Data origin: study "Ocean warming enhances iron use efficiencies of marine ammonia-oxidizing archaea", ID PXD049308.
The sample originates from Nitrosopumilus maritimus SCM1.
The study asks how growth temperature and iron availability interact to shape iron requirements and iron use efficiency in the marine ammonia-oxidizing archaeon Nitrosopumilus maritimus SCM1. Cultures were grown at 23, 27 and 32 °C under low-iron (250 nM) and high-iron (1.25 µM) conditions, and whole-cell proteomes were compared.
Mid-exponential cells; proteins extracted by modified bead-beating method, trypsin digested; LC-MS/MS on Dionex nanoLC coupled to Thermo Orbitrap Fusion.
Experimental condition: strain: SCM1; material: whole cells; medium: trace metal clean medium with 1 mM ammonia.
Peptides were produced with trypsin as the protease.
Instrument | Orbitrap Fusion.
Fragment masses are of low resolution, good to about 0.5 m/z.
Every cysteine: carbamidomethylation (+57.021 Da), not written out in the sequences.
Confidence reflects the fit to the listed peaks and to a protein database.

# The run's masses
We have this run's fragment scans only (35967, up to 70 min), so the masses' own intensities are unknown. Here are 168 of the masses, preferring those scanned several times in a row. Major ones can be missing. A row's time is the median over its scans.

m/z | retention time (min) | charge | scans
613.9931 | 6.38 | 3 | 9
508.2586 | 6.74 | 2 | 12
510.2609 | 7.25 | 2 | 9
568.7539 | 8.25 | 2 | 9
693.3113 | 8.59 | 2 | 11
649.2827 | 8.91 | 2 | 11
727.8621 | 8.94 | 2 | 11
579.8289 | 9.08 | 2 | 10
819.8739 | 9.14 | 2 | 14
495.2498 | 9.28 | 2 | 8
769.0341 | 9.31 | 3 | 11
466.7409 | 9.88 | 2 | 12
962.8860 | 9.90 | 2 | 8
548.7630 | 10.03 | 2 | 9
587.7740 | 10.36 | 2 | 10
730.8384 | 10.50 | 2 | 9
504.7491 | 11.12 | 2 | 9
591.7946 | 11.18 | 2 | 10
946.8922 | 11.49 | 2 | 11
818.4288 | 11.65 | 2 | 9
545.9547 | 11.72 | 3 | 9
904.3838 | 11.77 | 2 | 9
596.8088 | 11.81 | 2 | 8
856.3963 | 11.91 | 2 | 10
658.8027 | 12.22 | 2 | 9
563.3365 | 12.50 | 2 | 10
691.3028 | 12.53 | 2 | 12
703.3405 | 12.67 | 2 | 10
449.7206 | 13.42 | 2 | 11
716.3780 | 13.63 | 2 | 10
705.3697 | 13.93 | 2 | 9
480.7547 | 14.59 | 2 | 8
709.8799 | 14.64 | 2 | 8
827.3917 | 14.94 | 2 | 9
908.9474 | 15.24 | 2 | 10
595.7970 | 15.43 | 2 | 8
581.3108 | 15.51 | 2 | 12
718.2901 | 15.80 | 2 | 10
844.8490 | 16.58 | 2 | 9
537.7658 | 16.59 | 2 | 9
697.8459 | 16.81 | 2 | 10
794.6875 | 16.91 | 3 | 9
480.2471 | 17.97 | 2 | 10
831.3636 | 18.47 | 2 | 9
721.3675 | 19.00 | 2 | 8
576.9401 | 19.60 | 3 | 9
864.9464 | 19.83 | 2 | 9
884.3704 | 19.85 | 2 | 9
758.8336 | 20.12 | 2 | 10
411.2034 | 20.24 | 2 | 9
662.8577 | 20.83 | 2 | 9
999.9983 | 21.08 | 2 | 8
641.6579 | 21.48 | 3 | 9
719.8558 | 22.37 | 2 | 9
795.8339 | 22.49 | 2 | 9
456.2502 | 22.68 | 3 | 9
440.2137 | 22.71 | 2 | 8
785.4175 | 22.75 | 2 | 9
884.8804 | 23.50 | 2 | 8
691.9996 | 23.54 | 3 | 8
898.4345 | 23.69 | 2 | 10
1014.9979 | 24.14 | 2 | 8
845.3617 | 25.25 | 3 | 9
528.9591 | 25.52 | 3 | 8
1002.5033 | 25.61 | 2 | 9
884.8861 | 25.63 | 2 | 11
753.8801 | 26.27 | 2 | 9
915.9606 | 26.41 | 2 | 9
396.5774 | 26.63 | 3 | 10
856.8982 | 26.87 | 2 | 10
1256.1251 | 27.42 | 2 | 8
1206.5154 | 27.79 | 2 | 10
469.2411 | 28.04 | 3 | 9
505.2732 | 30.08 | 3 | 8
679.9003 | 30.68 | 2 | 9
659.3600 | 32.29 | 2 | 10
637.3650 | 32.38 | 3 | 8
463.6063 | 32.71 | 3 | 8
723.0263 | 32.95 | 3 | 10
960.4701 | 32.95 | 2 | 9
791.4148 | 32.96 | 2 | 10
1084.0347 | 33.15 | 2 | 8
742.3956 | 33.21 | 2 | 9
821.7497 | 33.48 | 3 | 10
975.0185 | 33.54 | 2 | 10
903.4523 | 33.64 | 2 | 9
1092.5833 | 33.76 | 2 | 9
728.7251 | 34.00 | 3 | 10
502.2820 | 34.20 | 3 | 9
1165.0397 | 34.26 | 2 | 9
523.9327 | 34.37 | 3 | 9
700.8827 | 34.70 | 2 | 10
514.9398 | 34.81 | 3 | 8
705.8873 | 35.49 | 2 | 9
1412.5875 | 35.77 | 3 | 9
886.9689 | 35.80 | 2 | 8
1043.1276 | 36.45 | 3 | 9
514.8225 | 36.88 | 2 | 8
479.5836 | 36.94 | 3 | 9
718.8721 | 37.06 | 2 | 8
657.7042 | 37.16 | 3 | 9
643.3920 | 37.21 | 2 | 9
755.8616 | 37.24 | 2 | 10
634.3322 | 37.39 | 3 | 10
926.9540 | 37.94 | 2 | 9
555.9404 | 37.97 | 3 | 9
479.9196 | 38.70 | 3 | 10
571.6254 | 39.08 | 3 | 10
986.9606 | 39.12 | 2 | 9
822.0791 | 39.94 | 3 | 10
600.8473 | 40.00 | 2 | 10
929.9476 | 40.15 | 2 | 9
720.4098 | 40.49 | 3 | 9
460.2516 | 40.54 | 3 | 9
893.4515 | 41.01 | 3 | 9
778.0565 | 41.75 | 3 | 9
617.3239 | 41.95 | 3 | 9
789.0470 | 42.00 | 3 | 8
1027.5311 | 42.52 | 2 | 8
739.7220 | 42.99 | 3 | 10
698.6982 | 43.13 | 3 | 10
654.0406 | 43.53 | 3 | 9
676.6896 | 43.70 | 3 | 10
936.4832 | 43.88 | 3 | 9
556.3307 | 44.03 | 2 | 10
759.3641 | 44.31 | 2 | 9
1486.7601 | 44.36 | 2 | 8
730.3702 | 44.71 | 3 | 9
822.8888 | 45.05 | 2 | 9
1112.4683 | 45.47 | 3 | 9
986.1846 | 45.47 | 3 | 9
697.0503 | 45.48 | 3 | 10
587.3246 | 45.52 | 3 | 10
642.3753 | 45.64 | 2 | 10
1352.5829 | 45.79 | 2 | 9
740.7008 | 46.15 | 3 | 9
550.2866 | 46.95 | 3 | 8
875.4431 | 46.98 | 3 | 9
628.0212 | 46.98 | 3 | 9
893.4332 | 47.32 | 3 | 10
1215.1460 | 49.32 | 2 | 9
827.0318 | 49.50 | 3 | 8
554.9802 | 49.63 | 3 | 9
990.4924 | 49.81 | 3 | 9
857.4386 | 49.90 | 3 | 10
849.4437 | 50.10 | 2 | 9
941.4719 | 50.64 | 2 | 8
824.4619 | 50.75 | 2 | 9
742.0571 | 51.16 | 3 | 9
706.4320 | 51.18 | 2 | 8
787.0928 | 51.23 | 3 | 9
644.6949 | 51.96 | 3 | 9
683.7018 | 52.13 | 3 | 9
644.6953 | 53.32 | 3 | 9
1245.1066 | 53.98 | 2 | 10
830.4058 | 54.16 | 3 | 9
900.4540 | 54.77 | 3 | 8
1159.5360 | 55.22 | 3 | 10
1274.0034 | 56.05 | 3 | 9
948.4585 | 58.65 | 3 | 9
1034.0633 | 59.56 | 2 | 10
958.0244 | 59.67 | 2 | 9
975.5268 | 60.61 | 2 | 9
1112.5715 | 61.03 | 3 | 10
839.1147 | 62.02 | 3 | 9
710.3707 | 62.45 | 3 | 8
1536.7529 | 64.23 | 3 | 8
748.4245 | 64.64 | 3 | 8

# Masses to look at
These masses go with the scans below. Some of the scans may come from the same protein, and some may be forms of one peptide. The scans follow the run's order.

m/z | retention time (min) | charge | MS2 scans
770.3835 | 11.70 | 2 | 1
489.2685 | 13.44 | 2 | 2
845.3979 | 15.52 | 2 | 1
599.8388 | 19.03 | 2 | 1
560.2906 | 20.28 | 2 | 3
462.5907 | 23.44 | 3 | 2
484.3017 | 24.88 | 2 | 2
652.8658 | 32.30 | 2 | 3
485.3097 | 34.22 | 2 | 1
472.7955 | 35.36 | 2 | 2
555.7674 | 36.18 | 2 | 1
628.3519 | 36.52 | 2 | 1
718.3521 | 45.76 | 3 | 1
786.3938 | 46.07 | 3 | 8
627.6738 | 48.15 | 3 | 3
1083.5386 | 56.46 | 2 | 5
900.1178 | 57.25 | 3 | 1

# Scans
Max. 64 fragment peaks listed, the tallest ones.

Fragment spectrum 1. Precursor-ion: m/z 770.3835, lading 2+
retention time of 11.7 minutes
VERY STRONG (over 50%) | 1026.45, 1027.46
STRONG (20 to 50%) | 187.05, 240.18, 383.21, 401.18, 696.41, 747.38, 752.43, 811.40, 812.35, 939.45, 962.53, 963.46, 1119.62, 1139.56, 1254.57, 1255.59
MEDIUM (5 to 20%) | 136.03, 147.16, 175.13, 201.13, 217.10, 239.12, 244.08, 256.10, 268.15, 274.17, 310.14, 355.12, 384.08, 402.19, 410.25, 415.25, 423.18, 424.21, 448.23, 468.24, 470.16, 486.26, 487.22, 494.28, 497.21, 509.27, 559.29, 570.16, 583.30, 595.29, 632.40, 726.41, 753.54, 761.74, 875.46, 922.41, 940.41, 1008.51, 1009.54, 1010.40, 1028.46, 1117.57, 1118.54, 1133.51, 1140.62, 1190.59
Peak annotations: y8 at 1026.45, y8 isotope at 1027.46, y8-NH3 at 1009.54, a5 at 486.26, y1 at 147.16, b3 at 256.10, y2 at 310.14, y8-H2O at 1008.51, Imm-Y at 136.03, y8-NH3 isotope at 1010.40
Call: GVVEELIPDYDYK (90%)

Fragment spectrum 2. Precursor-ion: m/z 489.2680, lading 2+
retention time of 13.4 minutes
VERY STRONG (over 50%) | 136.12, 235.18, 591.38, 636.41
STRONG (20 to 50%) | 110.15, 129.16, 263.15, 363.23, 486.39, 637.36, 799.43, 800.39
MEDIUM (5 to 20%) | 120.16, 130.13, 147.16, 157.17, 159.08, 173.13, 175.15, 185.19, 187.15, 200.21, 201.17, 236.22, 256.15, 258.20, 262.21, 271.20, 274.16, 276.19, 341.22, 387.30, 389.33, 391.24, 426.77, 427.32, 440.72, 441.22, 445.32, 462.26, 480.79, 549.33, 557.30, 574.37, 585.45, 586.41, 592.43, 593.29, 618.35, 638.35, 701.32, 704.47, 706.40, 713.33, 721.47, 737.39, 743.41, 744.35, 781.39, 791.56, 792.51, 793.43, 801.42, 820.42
Peak annotations: y5 at 591.38, b2 at 187.15, b3 at 274.16, y7 at 791.56, y1-H2O at 157.17, y5 isotope at 592.43, b4 at 387.30, a2 at 159.08, y1 at 175.15, b3-H2O at 256.15, y6 at 704.47, y2-NH3 at 271.20, y7 isotope at 792.51, y5-NH3 at 574.37, y3 at 389.33
Call: ADSLTTTLR (90%)

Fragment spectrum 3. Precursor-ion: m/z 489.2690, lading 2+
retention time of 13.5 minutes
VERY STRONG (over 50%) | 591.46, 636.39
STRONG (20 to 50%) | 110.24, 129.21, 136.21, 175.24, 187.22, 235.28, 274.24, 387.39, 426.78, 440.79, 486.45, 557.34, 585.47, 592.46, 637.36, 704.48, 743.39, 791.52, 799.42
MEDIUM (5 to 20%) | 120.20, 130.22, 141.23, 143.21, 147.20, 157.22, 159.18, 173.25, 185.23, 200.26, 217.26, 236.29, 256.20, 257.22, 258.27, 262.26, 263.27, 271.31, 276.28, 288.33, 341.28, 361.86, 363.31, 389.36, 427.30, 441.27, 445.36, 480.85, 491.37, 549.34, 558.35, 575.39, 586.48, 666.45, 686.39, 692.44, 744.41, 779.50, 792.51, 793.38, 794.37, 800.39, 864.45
The same precursor as scan 2 and at about the same time. Shared peaks include that scan's b2, b3, b4, y1, y3, y5, y6 and y7.
Peak annotations: y5 at 591.46, b2 at 187.22, y7 at 791.52, y5 isotope at 592.46, b4 at 387.39, y1 at 175.24, b3 at 274.24, y6 at 704.48, y1-H2O at 157.22, a2 at 159.18, y7 isotope at 792.51, b3-H2O at 256.20, y3 at 389.36, y2-NH3 at 271.31, y2 at 288.33
Call: ADSLTTTLR (99%)

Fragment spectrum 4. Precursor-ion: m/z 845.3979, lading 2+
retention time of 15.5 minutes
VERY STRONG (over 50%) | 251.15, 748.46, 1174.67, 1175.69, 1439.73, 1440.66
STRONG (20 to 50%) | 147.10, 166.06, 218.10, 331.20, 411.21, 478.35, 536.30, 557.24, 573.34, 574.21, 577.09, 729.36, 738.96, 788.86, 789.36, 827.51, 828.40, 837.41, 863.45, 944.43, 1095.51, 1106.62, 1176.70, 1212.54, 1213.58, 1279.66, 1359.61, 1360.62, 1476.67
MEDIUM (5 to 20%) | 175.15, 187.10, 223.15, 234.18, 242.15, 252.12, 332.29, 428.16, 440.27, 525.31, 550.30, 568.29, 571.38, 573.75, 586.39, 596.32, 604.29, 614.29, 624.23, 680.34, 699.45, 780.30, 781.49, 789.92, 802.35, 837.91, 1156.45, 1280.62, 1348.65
Peak annotations: b2 at 251.15, y12 at 1439.73, y12 isotope at 1440.66, y1 at 147.10, b3 at 411.21, y13++ at 788.86, y3 at 331.20, y4 at 478.35, y2 at 218.10, b9++ at 557.24, b11 at 1359.61, y11 at 1279.66, b10 at 1212.54, y11 isotope at 1280.62, b5 at 596.32, y7-H2O at 802.35, a5 at 568.29, b4 at 525.31, a2 at 223.15, b11++ at 680.34
Call: LHCNACNQDVFLAK (99%)

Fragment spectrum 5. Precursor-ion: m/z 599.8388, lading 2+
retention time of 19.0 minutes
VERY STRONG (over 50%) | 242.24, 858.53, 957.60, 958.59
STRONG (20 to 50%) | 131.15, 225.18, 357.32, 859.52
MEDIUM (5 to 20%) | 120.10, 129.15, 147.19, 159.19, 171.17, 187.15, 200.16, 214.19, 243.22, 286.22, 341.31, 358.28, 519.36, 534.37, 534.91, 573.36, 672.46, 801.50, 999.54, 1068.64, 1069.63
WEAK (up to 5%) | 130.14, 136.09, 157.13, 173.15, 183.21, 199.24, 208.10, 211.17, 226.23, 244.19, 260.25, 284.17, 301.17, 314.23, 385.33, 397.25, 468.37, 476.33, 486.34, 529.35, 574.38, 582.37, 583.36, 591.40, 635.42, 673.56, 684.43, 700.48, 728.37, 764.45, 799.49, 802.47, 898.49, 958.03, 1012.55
Peak annotations: y9 at 957.60, b2 at 242.24, y8 at 858.53, y3 at 357.32, y8 isotope at 859.52, b2-NH3 at 225.18, y6 at 672.46, y5 at 573.36, y10-H2O++ at 534.37, y10-NH3 at 1068.64, y1-H2O at 129.15, b3 at 341.31, y1 at 147.19, y3 isotope at 358.28, y7 at 801.50, y10-NH3 isotope at 1069.63, a2 at 214.19, y4-H2O at 468.37, y4 at 486.34, y2 at 260.25, y7 isotope at 802.47, y6 isotope at 673.56, y5 isotope at 574.38
Call: LQVGEVSEPIK (99%)

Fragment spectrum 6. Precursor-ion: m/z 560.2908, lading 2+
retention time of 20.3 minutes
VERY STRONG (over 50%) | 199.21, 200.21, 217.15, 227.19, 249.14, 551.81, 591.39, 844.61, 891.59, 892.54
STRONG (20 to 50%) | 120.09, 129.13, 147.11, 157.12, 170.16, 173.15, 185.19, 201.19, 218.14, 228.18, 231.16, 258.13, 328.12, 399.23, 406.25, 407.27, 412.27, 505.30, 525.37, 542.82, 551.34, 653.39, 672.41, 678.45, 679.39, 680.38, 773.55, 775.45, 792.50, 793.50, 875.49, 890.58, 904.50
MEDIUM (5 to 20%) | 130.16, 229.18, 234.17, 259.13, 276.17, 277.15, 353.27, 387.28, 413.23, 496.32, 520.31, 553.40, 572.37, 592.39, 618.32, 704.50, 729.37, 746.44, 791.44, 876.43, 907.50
Peak annotations: b2-NH3 at 199.21, b8 at 844.61, y5 at 591.39, prec-H2O++ at 551.34, y1 at 147.11, y1-H2O at 129.13, b4-NH3 at 399.23, y3 at 407.27, y2-H2O at 258.13, y7 at 775.45, b3-NH3 at 328.12, y8 at 904.50, y2 at 276.17, y6 at 704.50, y4 at 520.31, y9++ at 496.32, y5 isotope at 592.39
Call: QSEALAIMEK (99%)

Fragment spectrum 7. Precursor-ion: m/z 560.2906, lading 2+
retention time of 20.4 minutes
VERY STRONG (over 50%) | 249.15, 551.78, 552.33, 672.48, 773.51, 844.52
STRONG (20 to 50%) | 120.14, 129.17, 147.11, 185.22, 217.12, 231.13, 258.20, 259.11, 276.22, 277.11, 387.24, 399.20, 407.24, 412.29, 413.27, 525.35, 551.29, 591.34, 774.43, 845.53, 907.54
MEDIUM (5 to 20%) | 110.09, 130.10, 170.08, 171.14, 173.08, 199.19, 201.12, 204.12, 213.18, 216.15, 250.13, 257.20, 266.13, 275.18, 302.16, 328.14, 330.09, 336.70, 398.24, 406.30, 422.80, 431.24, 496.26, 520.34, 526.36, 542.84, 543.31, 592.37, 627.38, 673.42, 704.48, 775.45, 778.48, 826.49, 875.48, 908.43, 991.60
Same precursor as scan 6 and at about the same time. Shared peaks include scan 6's y1, y2, y3, y4, y5, y6, y7 and y9++.
Peak annotations: b8 at 844.52, prec-H2O++ at 551.78, y2-H2O at 258.20, y1-H2O at 129.17, y1 at 147.11, y5 at 591.34, y2 at 276.22, y3 at 407.24, b4-NH3 at 399.20, y6 at 704.48, y7 at 775.45, b3-NH3 at 328.14, b4-H2O at 398.24, b2-NH3 at 199.19, y9++ at 496.26, b8-H2O at 826.49, y4 at 520.34, y9 at 991.60, b2 at 216.15, y5 isotope at 592.37
Call: QSEALAIMEK (99%)

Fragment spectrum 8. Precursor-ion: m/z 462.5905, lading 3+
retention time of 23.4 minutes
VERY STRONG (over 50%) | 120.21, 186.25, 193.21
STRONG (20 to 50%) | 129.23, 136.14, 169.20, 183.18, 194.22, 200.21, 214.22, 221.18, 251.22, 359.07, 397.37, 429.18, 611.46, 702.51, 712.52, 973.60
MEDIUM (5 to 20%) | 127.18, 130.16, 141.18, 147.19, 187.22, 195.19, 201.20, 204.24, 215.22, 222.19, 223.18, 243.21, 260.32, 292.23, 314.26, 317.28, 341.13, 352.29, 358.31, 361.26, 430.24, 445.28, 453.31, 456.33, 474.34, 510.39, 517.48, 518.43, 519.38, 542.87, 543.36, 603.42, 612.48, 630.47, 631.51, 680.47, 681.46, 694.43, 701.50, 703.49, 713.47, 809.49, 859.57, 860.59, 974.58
Peak annotations: a2 at 186.25, Imm-F at 120.21, y6 at 712.52, y5 at 611.46, y3 at 397.37, y8 at 973.60, b2 at 214.22, y1 at 147.19, y8 isotope at 974.58, y4 at 510.39, y6 isotope at 713.47, y2 at 260.32, y7 at 859.57, y5 isotope at 612.48, y2-NH3 at 243.21, y7 isotope at 860.59
Call: NVAQNFTTIHLK (99%)

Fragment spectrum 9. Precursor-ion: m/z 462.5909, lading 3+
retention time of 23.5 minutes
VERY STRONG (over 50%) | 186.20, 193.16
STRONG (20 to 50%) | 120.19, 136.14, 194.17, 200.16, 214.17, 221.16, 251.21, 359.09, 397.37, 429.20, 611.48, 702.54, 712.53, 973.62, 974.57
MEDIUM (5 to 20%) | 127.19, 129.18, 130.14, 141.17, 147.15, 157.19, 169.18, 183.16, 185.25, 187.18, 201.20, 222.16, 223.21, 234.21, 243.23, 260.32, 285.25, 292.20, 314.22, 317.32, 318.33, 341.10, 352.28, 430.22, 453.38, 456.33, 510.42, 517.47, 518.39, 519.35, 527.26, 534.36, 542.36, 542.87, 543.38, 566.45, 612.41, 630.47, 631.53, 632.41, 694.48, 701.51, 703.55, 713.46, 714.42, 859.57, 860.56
Same precursor as scan 8 and at about the same time. Shared peaks include that scan's y1, y2, y3, y4, y5, y6, y7 and y8.
Peak annotations: a2 at 186.20, Imm-F at 120.19, y6 at 712.53, y5 at 611.48, y3 at 397.37, y8 at 973.62, b2 at 214.17, y8 isotope at 974.57, y6 isotope at 713.46, y7 at 859.57, y1-H2O at 129.18, y4 at 510.42, y2 at 260.32, y1 at 147.15, y5 isotope at 612.41, b5 at 527.26, y7 isotope at 860.56, b3 at 285.25, y9-H2O++ at 542.36, y2-NH3 at 243.23
Call: NVAQNFTTIHLK (99%)

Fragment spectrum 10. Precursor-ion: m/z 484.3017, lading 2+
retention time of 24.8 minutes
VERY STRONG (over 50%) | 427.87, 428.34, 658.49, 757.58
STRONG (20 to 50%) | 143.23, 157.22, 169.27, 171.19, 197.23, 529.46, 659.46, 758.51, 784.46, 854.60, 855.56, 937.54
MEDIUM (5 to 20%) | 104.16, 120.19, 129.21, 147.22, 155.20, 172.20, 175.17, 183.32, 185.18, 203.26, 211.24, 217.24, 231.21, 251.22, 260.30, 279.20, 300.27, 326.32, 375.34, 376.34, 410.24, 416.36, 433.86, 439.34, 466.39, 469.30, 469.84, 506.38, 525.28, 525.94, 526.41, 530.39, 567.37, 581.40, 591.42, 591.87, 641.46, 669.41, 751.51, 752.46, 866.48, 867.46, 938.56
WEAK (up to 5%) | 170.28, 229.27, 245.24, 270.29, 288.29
Peak annotations: y7++ at 427.87, y5 at 658.49, y6 at 757.58, y7 at 854.60, y1-H2O at 157.22, y5 isotope at 659.46, y6 isotope at 758.51, y4 at 529.46, y7 isotope at 855.56, y1 at 175.17, b2 at 211.24, a2 at 183.32, y3 at 416.36, y4 isotope at 530.39, y5-NH3 at 641.46, b4 at 439.34, y2 at 288.29, y2-H2O at 270.29
Call: IPVELQIR (99%)

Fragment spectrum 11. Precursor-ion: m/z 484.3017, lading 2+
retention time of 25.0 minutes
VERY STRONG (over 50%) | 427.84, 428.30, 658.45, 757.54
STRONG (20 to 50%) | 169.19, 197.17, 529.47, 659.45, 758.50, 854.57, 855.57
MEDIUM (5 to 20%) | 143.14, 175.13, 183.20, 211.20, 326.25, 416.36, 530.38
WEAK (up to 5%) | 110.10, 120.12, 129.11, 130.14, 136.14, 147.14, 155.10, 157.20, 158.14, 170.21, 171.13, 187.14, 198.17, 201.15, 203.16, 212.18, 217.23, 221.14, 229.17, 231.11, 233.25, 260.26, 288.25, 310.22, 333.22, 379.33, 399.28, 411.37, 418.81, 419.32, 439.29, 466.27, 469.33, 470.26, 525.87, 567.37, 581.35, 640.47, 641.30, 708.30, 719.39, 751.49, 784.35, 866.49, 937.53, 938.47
The same precursor as scan 10 and at about the same time. Recurring here: scan 10's y1, y2, y3, y4, y5, y6, y7 and y7++.
Peak annotations: y7++ at 427.84, y5 at 658.45, y6 at 757.54, y7 at 854.57, y5 isotope at 659.45, y6 isotope at 758.50, y4 at 529.47, y7 isotope at 855.57, a2 at 183.20, b2 at 211.20, y3 at 416.36, y4 isotope at 530.38, y1 at 175.13, b4 at 439.29, y1-H2O at 157.20, y5-H2O at 640.47, y2 at 288.25, y3-NH3 at 399.28
Call: IPVELQIR (99%)

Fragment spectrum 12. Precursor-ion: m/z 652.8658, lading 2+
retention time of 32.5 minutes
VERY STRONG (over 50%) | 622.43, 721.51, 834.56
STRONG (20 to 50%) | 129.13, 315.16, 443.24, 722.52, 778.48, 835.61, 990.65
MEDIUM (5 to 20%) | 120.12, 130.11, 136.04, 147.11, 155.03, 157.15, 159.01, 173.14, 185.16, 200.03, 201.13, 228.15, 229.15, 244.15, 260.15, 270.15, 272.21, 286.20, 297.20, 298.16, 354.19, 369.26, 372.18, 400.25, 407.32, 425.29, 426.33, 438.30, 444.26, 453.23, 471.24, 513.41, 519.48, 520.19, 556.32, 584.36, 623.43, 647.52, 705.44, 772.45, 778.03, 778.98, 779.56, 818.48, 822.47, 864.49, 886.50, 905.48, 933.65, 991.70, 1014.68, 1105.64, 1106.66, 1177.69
Peak annotations: y8 at 834.56, y6 at 622.43, y7 at 721.51, y8 isotope at 835.61, b2 at 129.13, y10 at 990.65, b4 at 315.16, a6 at 443.24, y7 isotope at 722.52, y6 isotope at 623.43, b6 at 471.24, b5 at 372.18, b6-H2O at 453.23, Imm-F at 120.12, y11 at 1105.64, y10 isotope at 991.70, b3 at 200.03, y2 at 260.15, y1 at 147.11, b5-H2O at 354.19, a7 at 556.32, b4-H2O at 297.20, y9 at 933.65, y3 at 407.32, b7 at 584.36
Call: AGADGVIVGSAFLK (99%)

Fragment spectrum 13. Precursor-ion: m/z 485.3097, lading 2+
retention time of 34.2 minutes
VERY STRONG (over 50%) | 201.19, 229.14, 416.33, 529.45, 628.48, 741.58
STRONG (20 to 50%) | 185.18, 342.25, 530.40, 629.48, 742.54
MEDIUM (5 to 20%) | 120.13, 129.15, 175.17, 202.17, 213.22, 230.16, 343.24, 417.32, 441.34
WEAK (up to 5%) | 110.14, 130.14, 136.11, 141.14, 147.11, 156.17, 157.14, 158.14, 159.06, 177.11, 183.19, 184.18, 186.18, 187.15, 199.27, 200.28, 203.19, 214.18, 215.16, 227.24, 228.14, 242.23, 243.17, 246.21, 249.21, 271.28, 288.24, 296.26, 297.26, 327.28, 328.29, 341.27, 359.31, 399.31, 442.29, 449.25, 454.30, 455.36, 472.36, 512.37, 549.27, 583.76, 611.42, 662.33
Peak annotations: a2 at 201.19, y6 at 628.48, y5 at 529.45, y7 at 741.58, b2 at 229.14, y4 at 416.33, b3 at 342.25, y6 isotope at 629.48, y7 isotope at 742.54, y5 isotope at 530.40, y4 isotope at 417.32, y1 at 175.17, b4 at 441.34, y4-NH3 at 399.31, y3 at 359.31, y2-NH3 at 271.28, y2 at 288.24, b4 isotope at 442.29, y5-NH3 at 512.37, y3-H2O at 341.27, y1-NH3 at 158.14
Call: DIIVLGAIR (99%)

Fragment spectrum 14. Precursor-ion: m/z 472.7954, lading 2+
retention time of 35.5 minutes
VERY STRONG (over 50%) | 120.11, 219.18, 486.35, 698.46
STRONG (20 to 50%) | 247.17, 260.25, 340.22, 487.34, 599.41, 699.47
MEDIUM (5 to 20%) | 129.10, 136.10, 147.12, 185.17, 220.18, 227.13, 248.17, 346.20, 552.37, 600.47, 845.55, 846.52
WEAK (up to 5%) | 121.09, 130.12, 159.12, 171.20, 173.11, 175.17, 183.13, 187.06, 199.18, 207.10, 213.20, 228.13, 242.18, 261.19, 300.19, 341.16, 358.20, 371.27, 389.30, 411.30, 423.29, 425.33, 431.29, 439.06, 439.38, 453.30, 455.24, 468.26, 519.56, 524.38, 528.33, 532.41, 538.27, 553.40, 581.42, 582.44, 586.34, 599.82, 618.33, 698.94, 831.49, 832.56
Peak annotations: a2 at 219.18, y4 at 486.35, y6 at 698.46, Imm-F at 120.11, b2 at 247.17, y5 at 599.41, y2 at 260.25, y4 isotope at 487.34, y7 at 845.55, y1-H2O at 129.10, b3 at 346.20, y1 at 147.12, y3 at 389.30, y3-H2O at 371.27, y5-H2O at 581.42, y2-H2O at 242.18, a4 at 431.29, y4-H2O at 468.26
Call: VFVLPELK (99%)

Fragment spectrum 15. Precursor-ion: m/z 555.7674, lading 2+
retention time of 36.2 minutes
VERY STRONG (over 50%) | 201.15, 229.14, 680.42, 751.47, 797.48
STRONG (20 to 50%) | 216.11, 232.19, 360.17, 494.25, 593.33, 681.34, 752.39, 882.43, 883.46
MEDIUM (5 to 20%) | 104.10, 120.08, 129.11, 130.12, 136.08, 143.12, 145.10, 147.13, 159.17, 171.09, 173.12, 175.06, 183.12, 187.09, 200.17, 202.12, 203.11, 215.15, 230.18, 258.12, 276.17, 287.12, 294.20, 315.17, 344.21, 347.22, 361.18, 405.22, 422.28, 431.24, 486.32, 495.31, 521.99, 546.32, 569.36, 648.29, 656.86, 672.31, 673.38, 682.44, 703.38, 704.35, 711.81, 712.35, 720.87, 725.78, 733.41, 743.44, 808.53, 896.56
Peak annotations: y7 at 751.47, a2 at 201.15, y6 at 680.42, b2 at 229.14, y8 at 882.43, y7 isotope at 752.39, y4 at 494.25, y2 at 232.19, y6 isotope at 681.34, y8 isotope at 883.46, b3 at 360.17, y5 at 593.33, Imm-F at 120.08, y1 at 175.06, y4 isotope at 495.31, y2-NH3 at 215.15, y3 at 347.22, b4 at 431.24, Imm-M at 104.10, b3 isotope at 361.18, y7-H2O at 733.41
Call: DLMASVFDGR (99%)

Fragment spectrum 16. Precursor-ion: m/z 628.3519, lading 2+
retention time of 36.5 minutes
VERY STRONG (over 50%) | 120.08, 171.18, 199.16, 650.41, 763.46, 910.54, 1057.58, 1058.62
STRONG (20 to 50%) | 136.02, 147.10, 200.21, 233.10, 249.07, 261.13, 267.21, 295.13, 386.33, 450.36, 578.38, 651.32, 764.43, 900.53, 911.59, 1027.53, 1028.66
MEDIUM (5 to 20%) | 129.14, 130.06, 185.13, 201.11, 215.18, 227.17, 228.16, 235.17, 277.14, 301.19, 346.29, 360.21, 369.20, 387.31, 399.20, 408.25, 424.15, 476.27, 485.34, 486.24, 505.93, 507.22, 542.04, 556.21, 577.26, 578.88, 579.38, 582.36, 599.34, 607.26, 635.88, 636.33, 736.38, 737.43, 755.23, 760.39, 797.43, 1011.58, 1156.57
Peak annotations: b2 at 199.16, a2 at 171.18, y9 at 1057.58, y7 at 763.46, Imm-F at 120.08, y8 at 910.54, y6 at 650.41, y9 isotope at 1058.62, y8 isotope at 911.59, y6 isotope at 651.32, y1 at 147.10, y4 at 450.36, y7 isotope at 764.43, y1-H2O at 129.14, y5 at 579.38, b3 at 346.29, y10++ at 578.88, y10 at 1156.57
Call: VVFFLAETTTK (99%)

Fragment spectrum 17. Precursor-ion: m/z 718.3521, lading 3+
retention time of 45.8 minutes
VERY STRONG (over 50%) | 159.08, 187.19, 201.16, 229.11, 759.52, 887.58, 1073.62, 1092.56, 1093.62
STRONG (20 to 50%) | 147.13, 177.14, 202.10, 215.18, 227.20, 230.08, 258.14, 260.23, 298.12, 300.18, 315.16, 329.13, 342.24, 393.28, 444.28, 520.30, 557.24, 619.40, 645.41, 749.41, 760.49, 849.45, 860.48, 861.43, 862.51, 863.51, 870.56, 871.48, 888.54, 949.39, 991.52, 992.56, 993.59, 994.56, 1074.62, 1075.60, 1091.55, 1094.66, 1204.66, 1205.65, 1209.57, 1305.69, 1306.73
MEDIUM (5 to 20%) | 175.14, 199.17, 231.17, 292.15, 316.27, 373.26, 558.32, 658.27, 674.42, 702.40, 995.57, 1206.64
Peak annotations: y3++ at 187.19, y9 at 1073.62, y7 at 759.52, Imm-W at 159.08, y8 at 887.58, y6 at 645.41, y2 at 260.23, y9 isotope at 1074.62, y7 isotope at 760.49, y4 or b5 at 444.28, y1 at 147.13, y11 at 1305.69, b6 at 557.24, y8 isotope at 888.54, b3 at 258.14, y11 isotope at 1306.73, b4 at 329.13, b9 at 949.39, y10 at 1204.66, b7-H2O at 702.40, y3 at 373.26
Call: GAEADIYQTMWQNSNAILK (99%)

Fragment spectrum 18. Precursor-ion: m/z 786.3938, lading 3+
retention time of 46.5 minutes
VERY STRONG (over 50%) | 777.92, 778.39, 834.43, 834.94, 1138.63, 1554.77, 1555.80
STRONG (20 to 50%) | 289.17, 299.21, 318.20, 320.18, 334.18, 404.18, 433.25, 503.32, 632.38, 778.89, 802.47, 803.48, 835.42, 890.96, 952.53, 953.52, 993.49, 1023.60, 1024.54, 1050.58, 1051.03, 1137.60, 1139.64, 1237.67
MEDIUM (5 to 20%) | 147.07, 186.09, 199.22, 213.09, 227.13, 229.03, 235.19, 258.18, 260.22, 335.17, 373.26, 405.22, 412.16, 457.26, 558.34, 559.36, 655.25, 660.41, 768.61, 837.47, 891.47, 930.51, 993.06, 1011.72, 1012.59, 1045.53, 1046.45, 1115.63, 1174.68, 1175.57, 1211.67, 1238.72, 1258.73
Peak annotations: y13++ at 777.92, y13 at 1554.77, y13 isotope at 1555.80, y14++ at 834.43, y5++ at 334.18, y15++ at 890.96, y18++ at 1050.58, y10 at 1211.67, y1 at 147.07, b3 at 258.18, b5-H2O at 412.16, y8 at 1011.72, y2 at 260.22, b4 at 373.26, b6-H2O at 559.36, b16-H2O++ at 837.47, y17++ at 993.06
Call: SGIDGFILPDMSIEESKDYLK (99%)

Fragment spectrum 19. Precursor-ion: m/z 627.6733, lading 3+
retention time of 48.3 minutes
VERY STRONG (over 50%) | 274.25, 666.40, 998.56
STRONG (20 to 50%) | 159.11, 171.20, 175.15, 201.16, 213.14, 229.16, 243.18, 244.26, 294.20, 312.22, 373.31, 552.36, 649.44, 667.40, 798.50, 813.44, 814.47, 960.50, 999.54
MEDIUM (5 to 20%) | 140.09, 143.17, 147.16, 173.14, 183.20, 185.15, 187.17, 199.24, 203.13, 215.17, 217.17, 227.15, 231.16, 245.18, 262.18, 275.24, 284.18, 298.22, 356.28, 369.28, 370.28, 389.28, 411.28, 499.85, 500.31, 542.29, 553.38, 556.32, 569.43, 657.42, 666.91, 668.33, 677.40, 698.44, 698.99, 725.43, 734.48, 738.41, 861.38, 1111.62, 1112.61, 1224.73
Peak annotations: y8 at 998.56, y8 isotope at 999.54, y3 at 373.31, a2 at 201.16, b2 at 229.16, y3-NH3 at 356.28, y8++ at 499.85, b3-H2O at 298.22, y11++ at 677.40, y9 at 1111.62, y1 at 147.16, y3++ at 187.17, y9++ at 556.32, y10 at 1224.73, y6 at 738.41, y9 isotope at 1112.61, b6 at 657.42
Call: IDSVLELLPYHLDPEK (99%)

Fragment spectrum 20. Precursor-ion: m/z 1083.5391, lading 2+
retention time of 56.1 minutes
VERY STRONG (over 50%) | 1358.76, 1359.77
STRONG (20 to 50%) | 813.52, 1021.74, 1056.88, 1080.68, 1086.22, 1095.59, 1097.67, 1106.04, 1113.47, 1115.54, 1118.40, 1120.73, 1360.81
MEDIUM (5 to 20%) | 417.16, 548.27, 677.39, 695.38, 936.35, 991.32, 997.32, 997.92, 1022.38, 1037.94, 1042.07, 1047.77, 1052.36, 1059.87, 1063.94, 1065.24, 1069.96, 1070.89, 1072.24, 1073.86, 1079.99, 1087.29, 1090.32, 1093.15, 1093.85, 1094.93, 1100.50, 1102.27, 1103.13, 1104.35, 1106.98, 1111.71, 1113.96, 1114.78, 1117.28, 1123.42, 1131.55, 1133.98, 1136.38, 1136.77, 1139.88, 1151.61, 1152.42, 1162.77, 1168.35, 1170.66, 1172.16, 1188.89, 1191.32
Peak annotations: y12 at 1358.76, y12 isotope at 1359.77, y7 at 813.52, b6 at 695.38, b4-H2O at 417.16, b6-H2O at 677.39, y10 at 1162.77, y9 at 1047.77, b5-H2O at 548.27
Call: ETGFMEIPVDSFPILEDVK (90%)

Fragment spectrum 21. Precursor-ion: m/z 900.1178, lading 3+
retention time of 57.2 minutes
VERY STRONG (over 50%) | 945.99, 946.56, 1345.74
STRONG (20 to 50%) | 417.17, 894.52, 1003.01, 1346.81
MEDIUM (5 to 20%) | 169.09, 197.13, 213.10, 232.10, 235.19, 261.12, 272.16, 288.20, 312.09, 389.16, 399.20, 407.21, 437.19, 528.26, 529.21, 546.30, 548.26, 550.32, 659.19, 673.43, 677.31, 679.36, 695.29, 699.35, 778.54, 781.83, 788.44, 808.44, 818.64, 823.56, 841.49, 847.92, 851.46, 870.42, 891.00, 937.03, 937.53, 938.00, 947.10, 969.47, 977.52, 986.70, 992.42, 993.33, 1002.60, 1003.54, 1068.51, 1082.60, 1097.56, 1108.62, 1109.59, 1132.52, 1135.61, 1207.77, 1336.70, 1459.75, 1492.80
Peak annotations: y16++ at 945.99, y11 at 1345.74, b4-H2O at 417.17, y11 isotope at 1346.81, y17++ at 1003.01, b5-H2O at 548.26, y11++ at 673.43, a4 at 407.21, b7 at 808.44, y21+++ at 823.56, b12++ or b6-H2O at 677.31, y5 at 679.36, y6 at 778.54, b2-H2O at 213.10, y9 at 1135.61, y14++ at 847.92, b3 at 288.20, b6 at 695.29, y19++ at 1132.52, y12 at 1492.80
Call: ETGFMEIPVDSFPILEDVKEFQK (90%)

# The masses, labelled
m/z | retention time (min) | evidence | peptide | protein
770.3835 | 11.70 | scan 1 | GVVEELIPDYDYK | Pyridoxamine 5'-phosphate oxidase-related FMN-binding (A9A5H2)
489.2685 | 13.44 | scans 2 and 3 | ADSLTTTLR | Uncharacterized protein (A9A5B3)
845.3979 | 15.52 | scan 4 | LHCNACNQDVFLAK | Uncharacterized protein (A9A1A9)
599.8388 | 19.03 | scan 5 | LQVGEVSEPIK | peptidylprolyl isomerase (A9A2C7)
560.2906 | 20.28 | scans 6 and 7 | QSEALAIMEK | peptidylprolyl isomerase (A9A2C7)
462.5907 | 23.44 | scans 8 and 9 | NVAQNFTTIHLK | Uncharacterized protein (A9A1A9)
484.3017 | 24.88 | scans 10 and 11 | IPVELQIR | Uncharacterized protein (A9A1A9)
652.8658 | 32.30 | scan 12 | AGADGVIVGSAFLK | trpA
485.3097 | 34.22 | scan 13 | DIIVLGAIR | HTH hxlR-type domain-containing protein (A9A3E7)
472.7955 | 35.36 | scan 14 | VFVLPELK | Pyridoxamine 5'-phosphate oxidase-related FMN-binding (A9A5H2)
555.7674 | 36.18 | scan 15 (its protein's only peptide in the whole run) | DLMASVFDGR | ERCC4 domain protein (A9A5D4) (rests on one peptide)
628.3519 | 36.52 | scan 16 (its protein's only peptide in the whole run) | VVFFLAETTTK | Bis(5'-nucleosyl)-tetraphosphatase [asymmetrical] (A9A3Q1) (rests on one peptide)
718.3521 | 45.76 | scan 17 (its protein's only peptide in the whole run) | GAEADIYQTMWQNSNAILK | non-specific serine/threonine protein kinase (A9A4X3) (rests on one peptide)
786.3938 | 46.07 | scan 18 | SGIDGFILPDMSIEESKDYLK | trpA
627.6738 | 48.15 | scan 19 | IDSVLELLPYHLDPEK | Uncharacterized protein (A9A5B3)
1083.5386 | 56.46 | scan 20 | ETGFMEIPVDSFPILEDVK | Uncharacterized protein (A9A4S2)
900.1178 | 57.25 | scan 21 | ETGFMEIPVDSFPILEDVKEFQK | Uncharacterized protein (A9A4S2)

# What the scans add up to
- Scans 1 and 14: 2 peptides of Pyridoxamine 5'-phosphate oxidase-related FMN-binding (Nmar_0787, A9A5H2). These scans cover residues 78-90 and 124-131 of its 134 residues.
- Scans 2, 3 and 19: 2 peptides of Uncharacterized protein (Nmar_0416, A9A5B3). These scans cover residues 2-10 and 120-135 of its 177 residues.
- Scans 4, 8, 9, 10 and 11: 3 peptides of Uncharacterized protein (Nmar_0499, A9A1A9). These scans cover residues 7-14, 67-78 and 86-99 of its 114 residues.
- Scans 5, 6 and 7: 2 peptides of peptidylprolyl isomerase (Nmar_0942, A9A2C7). These scans cover residues 15-24 and 70-80 of its 92 residues.
- Scans 12 and 18: 2 peptides of Tryptophan synthase alpha chain (trpA, A9A2A1). These scans cover residues 120-140 and 226-239 of its 268 residues.
- Scans 20 and 21: 2 peptides of Uncharacterized protein (Nmar_1480, A9A4S2). These scans cover residues 109-131 of its 177 residues.